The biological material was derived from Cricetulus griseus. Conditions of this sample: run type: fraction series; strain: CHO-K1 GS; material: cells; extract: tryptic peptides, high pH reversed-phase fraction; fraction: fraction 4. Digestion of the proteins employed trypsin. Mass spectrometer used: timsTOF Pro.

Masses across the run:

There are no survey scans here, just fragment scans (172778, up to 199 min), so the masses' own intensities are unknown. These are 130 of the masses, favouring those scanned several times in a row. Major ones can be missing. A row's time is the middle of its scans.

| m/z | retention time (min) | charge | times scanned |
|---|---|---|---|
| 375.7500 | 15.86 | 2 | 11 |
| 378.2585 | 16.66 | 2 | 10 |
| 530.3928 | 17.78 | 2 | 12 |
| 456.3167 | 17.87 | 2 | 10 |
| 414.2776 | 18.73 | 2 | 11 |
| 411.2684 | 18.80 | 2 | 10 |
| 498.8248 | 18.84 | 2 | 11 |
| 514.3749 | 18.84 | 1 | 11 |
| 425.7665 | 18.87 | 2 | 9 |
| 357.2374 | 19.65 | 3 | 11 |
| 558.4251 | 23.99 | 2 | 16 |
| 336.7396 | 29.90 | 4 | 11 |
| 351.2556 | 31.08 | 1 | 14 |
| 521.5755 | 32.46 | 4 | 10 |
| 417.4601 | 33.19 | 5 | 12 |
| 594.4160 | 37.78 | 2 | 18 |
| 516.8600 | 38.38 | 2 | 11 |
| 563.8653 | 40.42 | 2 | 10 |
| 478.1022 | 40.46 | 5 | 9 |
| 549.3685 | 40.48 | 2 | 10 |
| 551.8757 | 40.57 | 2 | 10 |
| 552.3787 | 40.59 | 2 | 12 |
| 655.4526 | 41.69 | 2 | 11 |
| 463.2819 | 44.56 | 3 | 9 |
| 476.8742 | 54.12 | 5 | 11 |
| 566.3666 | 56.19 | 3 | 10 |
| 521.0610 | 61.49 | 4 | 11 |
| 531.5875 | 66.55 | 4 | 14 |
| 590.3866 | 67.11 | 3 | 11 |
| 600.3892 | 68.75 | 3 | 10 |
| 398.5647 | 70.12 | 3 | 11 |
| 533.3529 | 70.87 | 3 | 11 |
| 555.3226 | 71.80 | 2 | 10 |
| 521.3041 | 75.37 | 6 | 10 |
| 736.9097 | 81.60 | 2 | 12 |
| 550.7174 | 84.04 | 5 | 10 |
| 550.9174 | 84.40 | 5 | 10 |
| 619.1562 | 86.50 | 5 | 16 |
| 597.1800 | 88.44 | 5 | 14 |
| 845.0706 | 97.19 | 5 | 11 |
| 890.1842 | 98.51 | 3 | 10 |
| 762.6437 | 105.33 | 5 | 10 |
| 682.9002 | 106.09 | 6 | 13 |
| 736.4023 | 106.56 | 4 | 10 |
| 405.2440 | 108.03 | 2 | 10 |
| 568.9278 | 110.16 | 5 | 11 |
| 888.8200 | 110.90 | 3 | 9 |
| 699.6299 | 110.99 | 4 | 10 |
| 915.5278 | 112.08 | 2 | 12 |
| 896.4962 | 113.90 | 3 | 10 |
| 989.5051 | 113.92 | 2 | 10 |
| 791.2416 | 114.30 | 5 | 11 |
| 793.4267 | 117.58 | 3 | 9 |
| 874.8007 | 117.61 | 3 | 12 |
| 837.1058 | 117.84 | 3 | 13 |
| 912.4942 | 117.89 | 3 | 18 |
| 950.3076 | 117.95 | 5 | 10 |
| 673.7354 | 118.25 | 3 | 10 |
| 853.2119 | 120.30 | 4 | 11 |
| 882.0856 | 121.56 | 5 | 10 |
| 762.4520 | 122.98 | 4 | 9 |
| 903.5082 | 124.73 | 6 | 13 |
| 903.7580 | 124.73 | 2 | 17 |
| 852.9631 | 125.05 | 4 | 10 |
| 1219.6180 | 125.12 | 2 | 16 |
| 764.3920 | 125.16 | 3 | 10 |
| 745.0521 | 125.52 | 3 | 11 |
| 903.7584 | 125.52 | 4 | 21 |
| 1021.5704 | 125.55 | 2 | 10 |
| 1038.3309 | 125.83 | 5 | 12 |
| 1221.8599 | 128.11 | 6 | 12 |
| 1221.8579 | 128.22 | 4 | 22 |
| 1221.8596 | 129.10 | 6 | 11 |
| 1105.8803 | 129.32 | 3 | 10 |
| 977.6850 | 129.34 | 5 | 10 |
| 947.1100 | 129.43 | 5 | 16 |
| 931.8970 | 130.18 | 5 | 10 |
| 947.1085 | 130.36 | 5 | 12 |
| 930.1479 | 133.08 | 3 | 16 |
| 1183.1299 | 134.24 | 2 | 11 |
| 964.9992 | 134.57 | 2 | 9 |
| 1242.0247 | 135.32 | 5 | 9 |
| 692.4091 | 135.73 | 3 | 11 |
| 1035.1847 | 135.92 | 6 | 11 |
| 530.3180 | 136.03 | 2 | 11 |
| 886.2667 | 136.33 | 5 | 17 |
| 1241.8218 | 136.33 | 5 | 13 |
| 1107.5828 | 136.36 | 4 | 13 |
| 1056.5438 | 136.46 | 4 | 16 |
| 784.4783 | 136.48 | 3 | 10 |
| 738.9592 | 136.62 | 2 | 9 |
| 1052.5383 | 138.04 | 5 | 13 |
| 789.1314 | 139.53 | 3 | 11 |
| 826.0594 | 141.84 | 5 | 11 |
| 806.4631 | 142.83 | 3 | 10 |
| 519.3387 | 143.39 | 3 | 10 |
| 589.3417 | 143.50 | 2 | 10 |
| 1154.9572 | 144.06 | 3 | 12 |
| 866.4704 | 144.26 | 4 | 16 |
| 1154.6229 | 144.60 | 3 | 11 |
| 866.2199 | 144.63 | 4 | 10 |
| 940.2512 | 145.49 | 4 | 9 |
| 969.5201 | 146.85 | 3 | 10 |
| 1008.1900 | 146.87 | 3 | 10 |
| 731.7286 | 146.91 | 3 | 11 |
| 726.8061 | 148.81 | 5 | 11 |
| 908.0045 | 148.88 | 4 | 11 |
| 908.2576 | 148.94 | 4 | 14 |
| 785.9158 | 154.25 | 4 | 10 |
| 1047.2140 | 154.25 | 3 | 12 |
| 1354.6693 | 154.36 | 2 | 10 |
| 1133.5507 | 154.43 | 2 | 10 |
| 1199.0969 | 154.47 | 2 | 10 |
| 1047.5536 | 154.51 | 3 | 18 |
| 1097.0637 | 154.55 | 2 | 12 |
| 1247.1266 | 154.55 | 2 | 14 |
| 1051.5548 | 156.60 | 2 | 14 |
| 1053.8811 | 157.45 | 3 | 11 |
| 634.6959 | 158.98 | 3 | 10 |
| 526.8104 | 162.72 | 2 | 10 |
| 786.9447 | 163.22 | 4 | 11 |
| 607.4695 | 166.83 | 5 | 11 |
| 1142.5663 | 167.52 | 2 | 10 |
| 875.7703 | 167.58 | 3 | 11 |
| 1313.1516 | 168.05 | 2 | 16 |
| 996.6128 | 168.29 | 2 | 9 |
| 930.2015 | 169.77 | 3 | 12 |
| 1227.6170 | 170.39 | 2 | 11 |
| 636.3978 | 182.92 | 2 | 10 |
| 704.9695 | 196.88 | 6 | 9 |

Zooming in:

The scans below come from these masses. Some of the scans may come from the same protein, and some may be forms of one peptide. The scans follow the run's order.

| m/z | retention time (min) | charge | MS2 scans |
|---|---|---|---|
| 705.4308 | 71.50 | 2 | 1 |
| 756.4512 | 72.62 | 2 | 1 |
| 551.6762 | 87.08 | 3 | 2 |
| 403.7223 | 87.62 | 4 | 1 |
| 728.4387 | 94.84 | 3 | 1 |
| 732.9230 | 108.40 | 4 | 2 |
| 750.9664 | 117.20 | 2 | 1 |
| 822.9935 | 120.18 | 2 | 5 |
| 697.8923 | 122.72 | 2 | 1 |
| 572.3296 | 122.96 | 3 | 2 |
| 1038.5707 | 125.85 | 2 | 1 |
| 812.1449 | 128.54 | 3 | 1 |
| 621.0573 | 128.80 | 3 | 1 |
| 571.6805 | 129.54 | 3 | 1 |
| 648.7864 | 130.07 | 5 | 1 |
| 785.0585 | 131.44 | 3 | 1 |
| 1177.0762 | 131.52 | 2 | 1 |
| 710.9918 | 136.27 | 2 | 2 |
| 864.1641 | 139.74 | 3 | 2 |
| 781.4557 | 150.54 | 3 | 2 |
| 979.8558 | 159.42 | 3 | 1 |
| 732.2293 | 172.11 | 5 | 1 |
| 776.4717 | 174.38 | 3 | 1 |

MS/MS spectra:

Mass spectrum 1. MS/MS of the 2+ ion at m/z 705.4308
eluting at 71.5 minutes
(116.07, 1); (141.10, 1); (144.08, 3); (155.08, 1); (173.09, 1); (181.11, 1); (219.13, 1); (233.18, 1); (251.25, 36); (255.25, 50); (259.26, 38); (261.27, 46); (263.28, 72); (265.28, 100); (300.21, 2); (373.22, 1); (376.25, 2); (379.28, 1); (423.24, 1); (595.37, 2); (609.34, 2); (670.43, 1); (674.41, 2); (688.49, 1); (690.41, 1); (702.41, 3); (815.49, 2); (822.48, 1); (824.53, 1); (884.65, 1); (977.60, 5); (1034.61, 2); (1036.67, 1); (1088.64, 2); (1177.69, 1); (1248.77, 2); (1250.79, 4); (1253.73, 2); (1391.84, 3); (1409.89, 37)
Interpreted peaks: y7 977.60, b5 702.41, y8 1034.61, b1 376.25, y3 595.37, b6 815.49, a5 674.41
Leading candidate: [TMTpro]-AGPTALGSK[TMTpro] (0.90)

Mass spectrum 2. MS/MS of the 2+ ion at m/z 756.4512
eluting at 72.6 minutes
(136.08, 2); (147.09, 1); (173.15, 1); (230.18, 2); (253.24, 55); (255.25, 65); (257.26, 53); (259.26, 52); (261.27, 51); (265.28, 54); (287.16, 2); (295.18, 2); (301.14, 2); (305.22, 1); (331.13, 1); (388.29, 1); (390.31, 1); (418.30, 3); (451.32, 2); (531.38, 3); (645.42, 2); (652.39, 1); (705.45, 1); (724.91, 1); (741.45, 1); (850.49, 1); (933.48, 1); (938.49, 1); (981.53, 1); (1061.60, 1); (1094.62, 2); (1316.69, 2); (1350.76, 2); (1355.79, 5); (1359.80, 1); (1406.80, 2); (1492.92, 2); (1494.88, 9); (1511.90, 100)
Interpreted peaks: prec 1511.90, b2 531.38, b1 418.30, b3 645.42, y1 451.32, y7 1094.62, y6 981.53, y3 652.39, b7 1061.60, whole tag 305.22, a1 390.31
Leading candidate: [TMTpro]-ILNSQNSK[TMTpro] (0.90)

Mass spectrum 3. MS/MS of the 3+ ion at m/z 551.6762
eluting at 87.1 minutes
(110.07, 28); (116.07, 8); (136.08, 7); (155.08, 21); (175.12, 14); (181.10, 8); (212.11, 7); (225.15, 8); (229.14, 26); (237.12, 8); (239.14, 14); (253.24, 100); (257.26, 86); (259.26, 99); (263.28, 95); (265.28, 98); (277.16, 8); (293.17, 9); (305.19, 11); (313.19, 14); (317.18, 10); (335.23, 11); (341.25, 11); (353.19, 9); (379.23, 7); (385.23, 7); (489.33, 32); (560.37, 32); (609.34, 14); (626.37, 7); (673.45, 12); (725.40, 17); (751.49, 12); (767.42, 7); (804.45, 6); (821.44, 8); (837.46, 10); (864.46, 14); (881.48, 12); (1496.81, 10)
Interpreted peaks: b2 489.33, b3 560.37, y8-17 864.46, y1 175.12, y5-17 609.34, b4 673.45, y8 881.48, y5 626.37, y7-17 767.42
Leading candidate: [TMTpro]-ALALVPGTPTRPR (0.99)

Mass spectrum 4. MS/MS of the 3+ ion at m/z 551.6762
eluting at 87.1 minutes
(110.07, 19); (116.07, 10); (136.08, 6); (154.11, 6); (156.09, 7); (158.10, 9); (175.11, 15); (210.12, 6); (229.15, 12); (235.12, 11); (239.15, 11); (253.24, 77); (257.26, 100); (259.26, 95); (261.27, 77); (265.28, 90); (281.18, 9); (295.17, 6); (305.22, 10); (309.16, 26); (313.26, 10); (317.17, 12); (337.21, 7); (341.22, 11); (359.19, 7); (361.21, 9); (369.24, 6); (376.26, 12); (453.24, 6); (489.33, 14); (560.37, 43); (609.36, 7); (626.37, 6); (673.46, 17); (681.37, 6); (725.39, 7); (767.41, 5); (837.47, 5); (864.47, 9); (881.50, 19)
The same precursor as scan 3 and at about the same time. Shared peaks include scan 3's b2, b3, b4, y5 and y8.
Interpreted peaks: b3 560.37, y8 881.50, b4 673.46, b2 489.33, b1 376.26, y8-17 864.47, y5 626.37, y7-17 767.41
Leading candidate: [TMTpro]-ALALVPGTPTRPR (0.99)

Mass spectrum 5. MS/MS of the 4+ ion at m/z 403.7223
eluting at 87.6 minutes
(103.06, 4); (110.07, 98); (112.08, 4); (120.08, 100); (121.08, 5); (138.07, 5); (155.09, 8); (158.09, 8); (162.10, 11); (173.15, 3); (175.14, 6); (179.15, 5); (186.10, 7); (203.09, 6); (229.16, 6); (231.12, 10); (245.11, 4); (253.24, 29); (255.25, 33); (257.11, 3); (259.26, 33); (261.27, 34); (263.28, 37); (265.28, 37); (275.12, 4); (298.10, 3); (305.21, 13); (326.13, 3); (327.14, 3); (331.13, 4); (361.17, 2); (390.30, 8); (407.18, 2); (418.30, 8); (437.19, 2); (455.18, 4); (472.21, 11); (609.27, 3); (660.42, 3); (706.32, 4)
Interpreted peaks: imm F 120.08, imm H 110.07, whole tag 305.21, y3 472.21, a1 390.30, y1-17 158.09, b1 418.30, y3-17 455.18, y5 706.32, internal HH 275.12, y4 609.27, internal HC[Carbamidomethyl] 298.10, b3 660.42, y8^3 361.17
Leading candidate: [TMTpro]-LLEFVPHHC[Carbamidomethyl]R (0.99)

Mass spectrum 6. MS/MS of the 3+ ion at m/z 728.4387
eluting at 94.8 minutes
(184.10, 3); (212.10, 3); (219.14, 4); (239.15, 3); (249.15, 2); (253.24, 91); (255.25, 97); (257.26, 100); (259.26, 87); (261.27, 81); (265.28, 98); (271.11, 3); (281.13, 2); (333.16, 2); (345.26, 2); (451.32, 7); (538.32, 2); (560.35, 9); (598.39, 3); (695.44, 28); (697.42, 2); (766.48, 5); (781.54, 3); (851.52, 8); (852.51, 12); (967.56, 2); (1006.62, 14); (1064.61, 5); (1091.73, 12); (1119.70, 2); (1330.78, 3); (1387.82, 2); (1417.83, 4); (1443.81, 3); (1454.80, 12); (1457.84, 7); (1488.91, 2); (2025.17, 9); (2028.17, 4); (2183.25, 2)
Interpreted peaks: y3 695.44, b4 1006.62, b5^2 560.35, y1 451.32, y7 1064.61, y4 766.48, b8 1417.83, b7 1330.78, y2 598.39, y6 967.56, b5 1119.70
Leading candidate: [TMTpro]-K[TMTpro]DPGIPNSAPFK[TMTpro] (0.90)

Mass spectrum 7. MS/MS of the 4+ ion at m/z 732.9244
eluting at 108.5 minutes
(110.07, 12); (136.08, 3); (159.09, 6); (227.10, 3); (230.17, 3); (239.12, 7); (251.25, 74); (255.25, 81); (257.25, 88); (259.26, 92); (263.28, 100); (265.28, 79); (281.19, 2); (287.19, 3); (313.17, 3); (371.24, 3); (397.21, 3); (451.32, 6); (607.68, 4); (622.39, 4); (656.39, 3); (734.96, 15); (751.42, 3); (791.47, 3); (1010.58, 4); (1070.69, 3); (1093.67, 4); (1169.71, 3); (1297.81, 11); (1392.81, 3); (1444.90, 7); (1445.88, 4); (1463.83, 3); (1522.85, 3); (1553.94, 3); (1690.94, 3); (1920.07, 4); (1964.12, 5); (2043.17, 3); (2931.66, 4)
Interpreted peaks: imm H 110.07, b6 1297.81, y1 451.32, b12 1964.12, b8^2 791.47, b4 1070.69, y4 751.42, imm Y 136.08
Leading candidate: [TMTpro]-K[TMTpro]LYGVQFHPEVGLTENGK[TMTpro] (0.90)

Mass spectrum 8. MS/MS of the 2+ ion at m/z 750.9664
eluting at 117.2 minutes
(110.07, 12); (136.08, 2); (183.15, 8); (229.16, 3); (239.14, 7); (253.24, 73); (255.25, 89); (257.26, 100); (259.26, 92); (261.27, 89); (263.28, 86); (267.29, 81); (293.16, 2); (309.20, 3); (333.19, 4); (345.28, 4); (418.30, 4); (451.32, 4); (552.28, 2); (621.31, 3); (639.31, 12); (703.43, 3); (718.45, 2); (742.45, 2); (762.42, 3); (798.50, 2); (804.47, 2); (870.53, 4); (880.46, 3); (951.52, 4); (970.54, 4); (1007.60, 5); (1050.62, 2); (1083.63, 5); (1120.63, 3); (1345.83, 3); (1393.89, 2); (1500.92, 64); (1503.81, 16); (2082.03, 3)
Interpreted peaks: prec 1500.92, y7 1083.63, y6 970.54, b1 418.30, y1 451.32, b4 703.43, b7 1050.62, y4 798.50, prec-17^2 742.45, b5 804.47
Leading candidate: [TMTpro]-IIGDTFVK[TMTpro] (0.90)

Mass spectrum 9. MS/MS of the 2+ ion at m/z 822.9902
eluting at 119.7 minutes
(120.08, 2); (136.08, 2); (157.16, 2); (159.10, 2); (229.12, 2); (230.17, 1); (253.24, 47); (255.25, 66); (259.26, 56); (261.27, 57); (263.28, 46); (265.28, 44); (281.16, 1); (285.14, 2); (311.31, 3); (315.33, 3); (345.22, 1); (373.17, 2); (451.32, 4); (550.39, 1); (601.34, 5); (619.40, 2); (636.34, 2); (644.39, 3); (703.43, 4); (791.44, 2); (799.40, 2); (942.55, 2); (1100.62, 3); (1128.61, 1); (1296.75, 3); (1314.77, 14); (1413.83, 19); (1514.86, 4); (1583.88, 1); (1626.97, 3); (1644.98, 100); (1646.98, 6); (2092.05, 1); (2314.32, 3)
Interpreted peaks: prec 1644.98, b4 703.43, y1 451.32, y6 942.55, y8 1128.61, y2 550.39
Leading candidate: [TMTpro]-IVADFSASVK[TMTpro] (0.90)

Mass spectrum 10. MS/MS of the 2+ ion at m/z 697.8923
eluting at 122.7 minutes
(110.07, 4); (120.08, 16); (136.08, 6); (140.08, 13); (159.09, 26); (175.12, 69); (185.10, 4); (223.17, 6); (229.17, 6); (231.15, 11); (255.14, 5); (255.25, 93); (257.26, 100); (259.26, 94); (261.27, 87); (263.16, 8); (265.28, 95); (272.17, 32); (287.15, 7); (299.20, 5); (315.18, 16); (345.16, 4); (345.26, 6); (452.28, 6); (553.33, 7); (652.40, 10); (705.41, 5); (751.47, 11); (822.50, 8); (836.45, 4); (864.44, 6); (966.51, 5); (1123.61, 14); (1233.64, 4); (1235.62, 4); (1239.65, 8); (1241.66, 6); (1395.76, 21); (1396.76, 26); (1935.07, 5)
Interpreted peaks: y1 175.12, y2 272.17, imm W 159.09, imm F 120.08, b7 1123.61, b4 751.47, b3 652.40, b5 822.50, b2 553.33, y4^2 287.15, b1 452.28, y2-17 255.14
Leading candidate: [TMTpro]-FTVVAWDPR (0.99)

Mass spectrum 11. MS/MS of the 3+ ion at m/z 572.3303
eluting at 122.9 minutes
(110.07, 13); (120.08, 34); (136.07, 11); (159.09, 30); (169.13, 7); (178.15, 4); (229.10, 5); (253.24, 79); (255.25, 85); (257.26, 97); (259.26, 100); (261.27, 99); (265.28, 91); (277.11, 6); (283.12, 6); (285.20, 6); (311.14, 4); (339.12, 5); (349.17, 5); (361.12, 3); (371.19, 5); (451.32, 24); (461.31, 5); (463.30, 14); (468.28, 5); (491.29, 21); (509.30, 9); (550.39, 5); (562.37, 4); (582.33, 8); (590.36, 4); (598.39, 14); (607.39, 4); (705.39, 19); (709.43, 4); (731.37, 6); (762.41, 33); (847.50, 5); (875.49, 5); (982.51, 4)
Interpreted peaks: imm F 120.08, b4 762.41, imm W 159.09, y1 451.32, b1 491.29, b3 705.39, y2 598.39, a1 463.30, a5 847.50, b5 875.49, b2 590.36, a2 562.37
Leading candidate: [TMTpro]-WVDGINQFK[TMTpro] (0.99)

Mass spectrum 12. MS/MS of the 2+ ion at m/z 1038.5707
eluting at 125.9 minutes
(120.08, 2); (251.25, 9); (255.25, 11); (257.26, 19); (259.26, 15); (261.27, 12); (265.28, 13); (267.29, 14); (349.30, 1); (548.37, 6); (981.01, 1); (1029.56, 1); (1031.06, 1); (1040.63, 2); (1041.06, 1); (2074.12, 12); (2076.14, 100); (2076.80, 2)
Interpreted peaks: prec 2076.14, y2 548.37, imm F 120.08, prec-18^2 1029.56
Leading candidate: [TMTpro]-GFTASC[Carbamidomethyl]PVSAFVPK[TMTpro] (0.60)

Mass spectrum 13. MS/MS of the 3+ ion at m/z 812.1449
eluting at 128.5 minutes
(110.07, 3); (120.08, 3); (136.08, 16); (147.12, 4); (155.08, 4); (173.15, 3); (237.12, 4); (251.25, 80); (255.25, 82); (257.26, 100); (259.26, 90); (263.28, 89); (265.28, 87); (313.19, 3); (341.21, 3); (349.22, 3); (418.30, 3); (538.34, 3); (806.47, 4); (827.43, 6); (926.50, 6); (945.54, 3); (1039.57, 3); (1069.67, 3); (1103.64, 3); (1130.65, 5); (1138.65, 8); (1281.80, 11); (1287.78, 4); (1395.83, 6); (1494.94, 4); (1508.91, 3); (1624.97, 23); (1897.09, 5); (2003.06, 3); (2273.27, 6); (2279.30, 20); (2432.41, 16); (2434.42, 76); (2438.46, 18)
Interpreted peaks: prec 2434.42, imm Y 136.08, y6 1281.80, b5 926.50, y7 1395.83, b4 827.43, b11 1897.09, prec-17^3 806.47, b1 418.30, y8 1508.91, b6 1039.57, y2 538.34
Leading candidate: [TMTpro]-LDMYVLNPVK[TMTpro]DSK[TMTpro] (0.90)

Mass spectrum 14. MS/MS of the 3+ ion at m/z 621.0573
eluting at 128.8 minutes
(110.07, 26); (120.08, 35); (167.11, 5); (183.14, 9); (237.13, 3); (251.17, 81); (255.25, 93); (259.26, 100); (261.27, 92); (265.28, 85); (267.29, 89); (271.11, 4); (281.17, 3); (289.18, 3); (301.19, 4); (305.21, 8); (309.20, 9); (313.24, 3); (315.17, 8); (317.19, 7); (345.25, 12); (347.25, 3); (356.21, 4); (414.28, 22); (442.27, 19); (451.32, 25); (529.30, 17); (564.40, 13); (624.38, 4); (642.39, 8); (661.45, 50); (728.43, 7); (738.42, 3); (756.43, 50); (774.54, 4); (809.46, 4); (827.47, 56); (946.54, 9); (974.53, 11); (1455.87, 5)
Interpreted peaks: b5 827.47, y3 661.45, b4 756.43, imm F 120.08, imm H 110.07, y1 451.32, a1 414.28, b1 442.27, b2 529.30, y2 564.40, b6 974.53, a6 946.54, b3 642.39, internal SLN 315.17, y4 774.54, b3-18 624.38, b5-18 809.46, b4-18 738.42
Leading candidate: [TMTpro]-HSLNAFLLPIK[TMTpro] (0.99)

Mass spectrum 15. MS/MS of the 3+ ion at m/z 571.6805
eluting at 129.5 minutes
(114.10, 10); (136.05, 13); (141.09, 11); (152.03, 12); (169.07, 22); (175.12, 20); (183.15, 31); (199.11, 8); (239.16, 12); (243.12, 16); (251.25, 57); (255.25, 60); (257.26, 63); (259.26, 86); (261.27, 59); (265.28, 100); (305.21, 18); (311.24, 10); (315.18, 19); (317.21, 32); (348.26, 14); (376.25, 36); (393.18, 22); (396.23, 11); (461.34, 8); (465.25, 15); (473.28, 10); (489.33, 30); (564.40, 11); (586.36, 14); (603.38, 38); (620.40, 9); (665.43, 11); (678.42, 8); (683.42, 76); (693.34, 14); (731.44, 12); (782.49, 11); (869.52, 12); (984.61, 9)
Interpreted peaks: y6 683.42, b3 603.38, b1 376.25, b2 489.33, y1 175.12, whole tag 305.21, a1 348.26, b4 731.44, y8 869.52, y7 782.49, internal PLGQ 396.23, y4 473.28, a2 461.34
Leading candidate: [TMTpro]-ALNQLSVPLGQLR (0.99)

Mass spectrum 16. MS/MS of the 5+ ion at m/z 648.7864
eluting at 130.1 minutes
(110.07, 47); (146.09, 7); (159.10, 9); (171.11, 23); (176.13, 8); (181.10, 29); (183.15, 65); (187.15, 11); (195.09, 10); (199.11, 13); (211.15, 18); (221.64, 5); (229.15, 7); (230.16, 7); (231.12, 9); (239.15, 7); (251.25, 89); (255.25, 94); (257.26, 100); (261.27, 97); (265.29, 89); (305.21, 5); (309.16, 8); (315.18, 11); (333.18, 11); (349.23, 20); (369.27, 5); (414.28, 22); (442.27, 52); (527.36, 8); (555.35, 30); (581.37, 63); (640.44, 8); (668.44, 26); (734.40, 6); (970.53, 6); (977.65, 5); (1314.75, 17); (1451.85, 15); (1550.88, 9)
Interpreted peaks: y5 581.37, b1 442.27, imm H 110.07, b2 555.35, b3 668.44, a1 414.28, y9 1314.75, y10 1451.85, y11 1550.88, a2 527.36, a3 640.44, internal GEK[TMTpro]D 734.40, b1^2 221.64, whole tag 305.21, b6 977.65
Leading candidate: [TMTpro]-HLLPLVQC[Carbamidomethyl]PTLIVHGEK[TMTpro]DPLVPR (0.90)

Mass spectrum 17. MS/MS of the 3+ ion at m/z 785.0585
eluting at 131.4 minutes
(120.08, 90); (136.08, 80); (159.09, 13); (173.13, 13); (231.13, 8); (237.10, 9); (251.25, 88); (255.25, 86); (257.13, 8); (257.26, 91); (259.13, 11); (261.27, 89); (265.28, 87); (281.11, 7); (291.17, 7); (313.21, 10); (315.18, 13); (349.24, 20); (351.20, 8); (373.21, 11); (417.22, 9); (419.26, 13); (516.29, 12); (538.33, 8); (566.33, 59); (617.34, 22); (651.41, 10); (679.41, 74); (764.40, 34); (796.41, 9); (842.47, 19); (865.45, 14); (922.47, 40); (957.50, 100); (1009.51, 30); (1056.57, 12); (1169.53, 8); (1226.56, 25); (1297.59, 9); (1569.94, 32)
Interpreted peaks: b5 957.50, imm F 120.08, imm Y 136.08, b3 679.41, b2 566.33, y8 922.47, y6 764.40, y9 1009.51, y11 1226.56, y5 617.34, b4 842.47, y7 865.45, b1 419.26, y4 516.29, b6 1056.57, a3 651.41, y3 417.22, y12 1297.59, a2 538.33, y10 1169.53
Leading candidate: [TMTpro]-NFLYDVAGC[Carbamidomethyl]SGTFTVQNR (0.99)

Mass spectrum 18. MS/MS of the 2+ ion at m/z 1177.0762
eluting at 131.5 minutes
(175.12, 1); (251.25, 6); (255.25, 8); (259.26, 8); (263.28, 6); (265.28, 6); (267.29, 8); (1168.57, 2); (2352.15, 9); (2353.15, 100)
Interpreted peaks: prec 2353.15, prec-17^2 1168.57, y1 175.12
Leading candidate: [TMTpro]-NFLYDVAGC[Carbamidomethyl]SGTFTVQNR (0.60)

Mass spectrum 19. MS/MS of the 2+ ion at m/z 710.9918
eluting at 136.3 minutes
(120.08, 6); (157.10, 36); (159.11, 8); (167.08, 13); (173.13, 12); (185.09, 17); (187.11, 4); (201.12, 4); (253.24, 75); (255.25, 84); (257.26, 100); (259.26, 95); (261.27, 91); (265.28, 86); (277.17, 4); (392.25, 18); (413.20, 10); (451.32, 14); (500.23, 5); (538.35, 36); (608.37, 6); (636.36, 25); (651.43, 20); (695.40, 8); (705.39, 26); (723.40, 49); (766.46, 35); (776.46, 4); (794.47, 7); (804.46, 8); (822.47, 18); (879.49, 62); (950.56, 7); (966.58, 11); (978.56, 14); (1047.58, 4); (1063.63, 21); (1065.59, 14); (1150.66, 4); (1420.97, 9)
Interpreted peaks: y1 451.32, prec 1420.97
Leading candidate: [TMTpro]-LILVLNK[TMTpro] (0.55)
Further peaks fit a co-eluting peptide: [TMTpro]-SPFSVGVSPSLDLSK[TMTpro] [z=3] - y2 538.35, b3 636.36, y3 651.43, b4 723.40, y4 766.46, b5 822.47, b6 879.49, y6 966.58, b7 978.56, y7 1063.63, b8 1065.59, y8 1150.66

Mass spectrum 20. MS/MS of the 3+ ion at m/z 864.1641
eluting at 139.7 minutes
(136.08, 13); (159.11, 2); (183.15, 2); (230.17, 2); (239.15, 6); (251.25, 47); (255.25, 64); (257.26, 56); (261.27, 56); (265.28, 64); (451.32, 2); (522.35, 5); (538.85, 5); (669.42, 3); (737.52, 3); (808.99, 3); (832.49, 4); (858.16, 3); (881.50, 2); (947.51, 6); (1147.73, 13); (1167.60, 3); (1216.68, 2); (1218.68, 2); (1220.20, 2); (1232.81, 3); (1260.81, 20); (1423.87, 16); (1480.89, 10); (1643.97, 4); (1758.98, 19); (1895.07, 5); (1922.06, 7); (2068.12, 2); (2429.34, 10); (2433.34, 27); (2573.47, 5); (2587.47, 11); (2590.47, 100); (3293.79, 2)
Interpreted peaks: prec 2590.47, b6 1260.81, b10 1758.98, b7 1423.87, imm Y 136.08, b5 1147.73, b8 1480.89, b11 1922.06, y5 947.51, y2 522.35, b4^2 538.85, y4 832.49, b9 1643.97, y7 1167.60, y3 669.42, prec-18^3 858.16, b1 737.52, a6 1232.81, y1 451.32
Leading candidate: [TMTpro]-K[TMTpro]PLEALYGYDYFAK[TMTpro] (0.99)

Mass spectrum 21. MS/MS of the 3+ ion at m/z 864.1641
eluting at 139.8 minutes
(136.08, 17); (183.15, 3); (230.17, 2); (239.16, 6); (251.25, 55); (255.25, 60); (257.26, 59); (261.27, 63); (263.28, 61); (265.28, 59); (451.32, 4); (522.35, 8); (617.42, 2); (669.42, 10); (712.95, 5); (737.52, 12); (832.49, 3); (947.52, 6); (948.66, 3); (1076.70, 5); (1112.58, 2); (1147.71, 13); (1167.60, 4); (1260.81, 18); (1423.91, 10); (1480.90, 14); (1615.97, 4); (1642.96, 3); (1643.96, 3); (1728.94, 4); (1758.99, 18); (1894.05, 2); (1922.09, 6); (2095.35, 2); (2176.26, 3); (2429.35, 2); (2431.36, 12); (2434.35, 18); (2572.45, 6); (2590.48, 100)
The same precursor as scan 20 and at about the same time. The peaks in common include that scan's b9, b10, y1, y2, y3, y4, y5 and y7.
Interpreted peaks: prec 2590.48, b10 1758.99, b6 1260.81, imm Y 136.08, b8 1480.90, b1 737.52, y3 669.42, y2 522.35, y5 947.52, b4 1076.70, a9 1615.97, y7 1167.60, y1 451.32, b9 1643.96, y4 832.49
Leading candidate: [TMTpro]-K[TMTpro]PLEALYGYDYFAK[TMTpro] (0.99)

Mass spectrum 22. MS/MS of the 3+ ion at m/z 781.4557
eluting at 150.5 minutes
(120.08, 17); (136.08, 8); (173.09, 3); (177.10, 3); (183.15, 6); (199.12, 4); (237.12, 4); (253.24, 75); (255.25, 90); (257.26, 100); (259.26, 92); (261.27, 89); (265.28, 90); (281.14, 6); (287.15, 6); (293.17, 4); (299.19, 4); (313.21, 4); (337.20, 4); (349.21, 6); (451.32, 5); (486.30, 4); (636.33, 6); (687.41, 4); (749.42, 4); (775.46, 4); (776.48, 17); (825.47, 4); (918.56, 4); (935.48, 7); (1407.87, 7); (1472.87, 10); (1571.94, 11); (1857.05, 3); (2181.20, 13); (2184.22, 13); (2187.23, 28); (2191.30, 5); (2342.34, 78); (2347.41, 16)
Interpreted peaks: prec 2342.34, imm F 120.08, y10 1407.87, b6 935.48, b3 636.33, y4 486.30, b4 749.42, b12 1857.05
Leading candidate: [TMTpro]-MAELADVFSGVK[TMTpro]PLTR (0.90)

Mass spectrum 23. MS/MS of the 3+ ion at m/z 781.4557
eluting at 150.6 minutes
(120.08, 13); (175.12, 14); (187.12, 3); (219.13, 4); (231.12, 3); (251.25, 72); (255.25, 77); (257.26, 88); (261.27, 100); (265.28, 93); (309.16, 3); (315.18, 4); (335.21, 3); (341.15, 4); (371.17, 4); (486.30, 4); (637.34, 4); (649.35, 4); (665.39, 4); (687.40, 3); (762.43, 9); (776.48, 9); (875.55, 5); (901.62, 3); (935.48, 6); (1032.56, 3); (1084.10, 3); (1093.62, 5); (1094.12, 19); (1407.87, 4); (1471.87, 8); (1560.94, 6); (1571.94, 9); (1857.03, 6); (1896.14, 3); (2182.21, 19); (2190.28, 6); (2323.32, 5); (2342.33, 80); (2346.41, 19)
Same precursor as scan 22 and at about the same time. The peaks in common include scan 22's b6, b12, y4 and y10.
Interpreted peaks: prec 2342.33, y1 175.12, imm F 120.08, b12 1857.03, b6 935.48, y4 486.30, y10 1407.87
Leading candidate: [TMTpro]-MAELADVFSGVK[TMTpro]PLTR (0.60)

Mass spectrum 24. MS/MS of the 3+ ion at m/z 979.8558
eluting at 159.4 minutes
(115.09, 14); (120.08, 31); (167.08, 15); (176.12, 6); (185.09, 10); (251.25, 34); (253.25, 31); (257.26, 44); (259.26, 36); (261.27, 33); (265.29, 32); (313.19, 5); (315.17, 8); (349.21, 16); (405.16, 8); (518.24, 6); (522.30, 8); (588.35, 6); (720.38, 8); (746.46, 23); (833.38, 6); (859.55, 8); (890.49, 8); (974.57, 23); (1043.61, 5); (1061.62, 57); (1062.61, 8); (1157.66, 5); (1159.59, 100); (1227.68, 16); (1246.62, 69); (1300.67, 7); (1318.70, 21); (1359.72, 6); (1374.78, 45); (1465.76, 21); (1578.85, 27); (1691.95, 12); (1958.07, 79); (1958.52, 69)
Interpreted peaks: y11 1159.59, y12 1246.62, b7 1061.62, imm F 120.08, b11 1578.85, b6 974.57, b4 746.46, b9 1318.70, b10 1465.76, b12 1691.95, internal PC[Carbamidomethyl]F 405.16, b5 859.55, b9-18 1300.67, y13 1359.72, internal PC[Carbamidomethyl]FI 518.24, b7-18 1043.61
Leading candidate: [TMTpro]-QITVIDSPC[Carbamidomethyl]FIISPC[Carbamidomethyl]NSSAALALR (0.90)

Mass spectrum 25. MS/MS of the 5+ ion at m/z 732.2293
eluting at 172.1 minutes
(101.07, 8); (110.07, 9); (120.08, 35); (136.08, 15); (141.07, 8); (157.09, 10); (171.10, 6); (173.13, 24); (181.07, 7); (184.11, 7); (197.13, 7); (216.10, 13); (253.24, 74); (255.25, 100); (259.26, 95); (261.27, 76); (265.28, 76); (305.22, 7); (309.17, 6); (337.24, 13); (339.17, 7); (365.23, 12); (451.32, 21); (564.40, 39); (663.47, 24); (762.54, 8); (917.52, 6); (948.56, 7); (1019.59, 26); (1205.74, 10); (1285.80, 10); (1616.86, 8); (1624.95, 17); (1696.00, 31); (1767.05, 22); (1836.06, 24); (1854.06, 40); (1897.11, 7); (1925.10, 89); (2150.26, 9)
Interpreted peaks: b16 1925.10, b15 1854.06, y2 564.40, b13 1696.00, b17^2 1019.59, y3 663.47, b15-18 1836.06, y1 451.32, b12 1624.95, imm Q 101.07, y4 762.54, a16 1897.11, b6 917.52
Leading candidate: [TMTpro]-SPVSIEVLRPLEAASAILSQADSQQVVLK[TMTpro] (0.90)

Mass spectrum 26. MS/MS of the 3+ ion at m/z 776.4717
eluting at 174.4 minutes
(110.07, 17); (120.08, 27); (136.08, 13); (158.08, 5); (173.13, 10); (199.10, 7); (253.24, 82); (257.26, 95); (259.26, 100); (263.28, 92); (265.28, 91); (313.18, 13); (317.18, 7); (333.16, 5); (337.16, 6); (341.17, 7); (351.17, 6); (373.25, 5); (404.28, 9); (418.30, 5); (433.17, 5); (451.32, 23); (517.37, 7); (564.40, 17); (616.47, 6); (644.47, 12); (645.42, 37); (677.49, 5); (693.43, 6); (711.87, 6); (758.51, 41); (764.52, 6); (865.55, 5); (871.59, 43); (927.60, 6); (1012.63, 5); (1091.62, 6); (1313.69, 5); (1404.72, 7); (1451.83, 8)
Interpreted peaks: b5 871.59, b4 758.51, b3 645.42, imm F 120.08, y1 451.32, y2 564.40, b1 404.28, b2 517.37, y4 764.52, y3 677.49, y6 1012.63
Leading candidate: [TMTpro]-VLQIIPESMFTSLLK[TMTpro] (0.99)

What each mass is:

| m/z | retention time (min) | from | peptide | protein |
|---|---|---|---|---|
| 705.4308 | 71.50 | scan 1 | [TMTpro]-AGPTALGSK[TMTpro] | Map1a |
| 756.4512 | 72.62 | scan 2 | [TMTpro]-ILNSQNSK[TMTpro] | Cog2 |
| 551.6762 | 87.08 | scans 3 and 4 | [TMTpro]-ALALVPGTPTRPR | Map1a |
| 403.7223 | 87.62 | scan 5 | [TMTpro]-LLEFVPHHC[Carbamidomethyl]R | Cog2 |
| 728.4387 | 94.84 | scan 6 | [TMTpro]-K[TMTpro]DPGIPNSAPFK[TMTpro] | Gnl3 |
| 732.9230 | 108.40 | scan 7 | [TMTpro]-K[TMTpro]LYGVQFHPEVGLTENGK[TMTpro] | GMP synthase (glutamine-hydrolyzing) (G3H229) |
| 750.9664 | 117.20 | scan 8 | [TMTpro]-IIGDTFVK[TMTpro] | GMP synthase (glutamine-hydrolyzing) (G3H229) |
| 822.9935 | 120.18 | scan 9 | [TMTpro]-IVADFSASVK[TMTpro] | GMP synthase (glutamine-hydrolyzing) (G3H229) |
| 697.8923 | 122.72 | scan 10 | [TMTpro]-FTVVAWDPR | Bphl |
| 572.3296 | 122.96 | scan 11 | [TMTpro]-WVDGINQFK[TMTpro] | Bphl |
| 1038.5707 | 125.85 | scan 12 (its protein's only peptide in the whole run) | [TMTpro]-GFTASC[Carbamidomethyl]PVSAFVPK[TMTpro] (uncertain) | Oxaloacetate tautomerase FAHD1, mitochondrial (A0A8C2M3S0), if the peptide is right (rests on one peptide) |
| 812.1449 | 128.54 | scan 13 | [TMTpro]-LDMYVLNPVK[TMTpro]DSK[TMTpro] | Map1a |
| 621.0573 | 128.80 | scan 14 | [TMTpro]-HSLNAFLLPIK[TMTpro] | GMP synthase (glutamine-hydrolyzing) (G3H229) |
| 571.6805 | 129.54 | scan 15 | [TMTpro]-ALNQLSVPLGQLR | Cog2 |
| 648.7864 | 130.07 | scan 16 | [TMTpro]-HLLPLVQC[Carbamidomethyl]PTLIVHGEK[TMTpro]DPLVPR | Bphl |
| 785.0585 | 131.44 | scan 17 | [TMTpro]-NFLYDVAGC[Carbamidomethyl]SGTFTVQNR | GMP synthase (glutamine-hydrolyzing) (G3H229) |
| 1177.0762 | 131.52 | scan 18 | [TMTpro]-NFLYDVAGC[Carbamidomethyl]SGTFTVQNR (uncertain) | GMP synthase (glutamine-hydrolyzing) (G3H229), if the peptide is right |
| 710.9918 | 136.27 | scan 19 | [TMTpro]-LILVLNK[TMTpro] (uncertain) | Gnl3, if the peptide is right |
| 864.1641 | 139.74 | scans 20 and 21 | [TMTpro]-K[TMTpro]PLEALYGYDYFAK[TMTpro] | Bphl |
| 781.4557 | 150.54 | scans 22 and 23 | [TMTpro]-MAELADVFSGVK[TMTpro]PLTR | Washc5 |
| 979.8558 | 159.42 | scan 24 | [TMTpro]-QITVIDSPC[Carbamidomethyl]FIISPC[Carbamidomethyl]NSSAALALR | Gnl3 |
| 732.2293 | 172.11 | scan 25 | [TMTpro]-SPVSIEVLRPLEAASAILSQADSQQVVLK[TMTpro] | Gnl3 |
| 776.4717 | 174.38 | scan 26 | [TMTpro]-VLQIIPESMFTSLLK[TMTpro] | Washc5 |

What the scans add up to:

- Scans 1, 3, 4 and 13: 3 peptides of Microtubule-associated protein 1A (Map1a, A0A9J7G8Z0). These scans cover residues 436-448, 2414-2426 and 2888-2896 of its 3015 residues.
- Scans 2, 5 and 15: 3 peptides of Conserved oligomeric Golgi complex subunit 2 (Cog2, A0A8C2QJK9). These scans cover residues 84-96, 146-153 and 279-288 of its 730 residues.
- Scans 6, 24 and 25: 3 peptides of Guanine nucleotide-binding protein-like 3 (Gnl3, A0A3L7GUZ0). These scans cover residues 46-57 and 295-347 of its 535 residues. Scan 19 may belong here too.
- Scans 7, 8, 9, 14 and 17: 5 peptides of GMP synthase (glutamine-hydrolyzing) (I79_004230, G3H229). These scans cover residues 183-200, 205-222, 339-346, 468-477 and 505-515 of its 1159 residues. Scan 18 may belong here too.
- Scans 10, 11, 16, 20 and 21: 4 peptides of Biphenyl hydrolase like (Bphl, G3IEG5). These scans cover residues 89-97, 191-204, 209-217 and 227-249 of its 291 residues.
- Scans 22 and 26: 2 peptides of WASH complex subunit 5 (Washc5, A0A9J7K1W0). These scans cover residues 450-465 and 626-640 of its 1159 residues. Scan 23 may belong here too.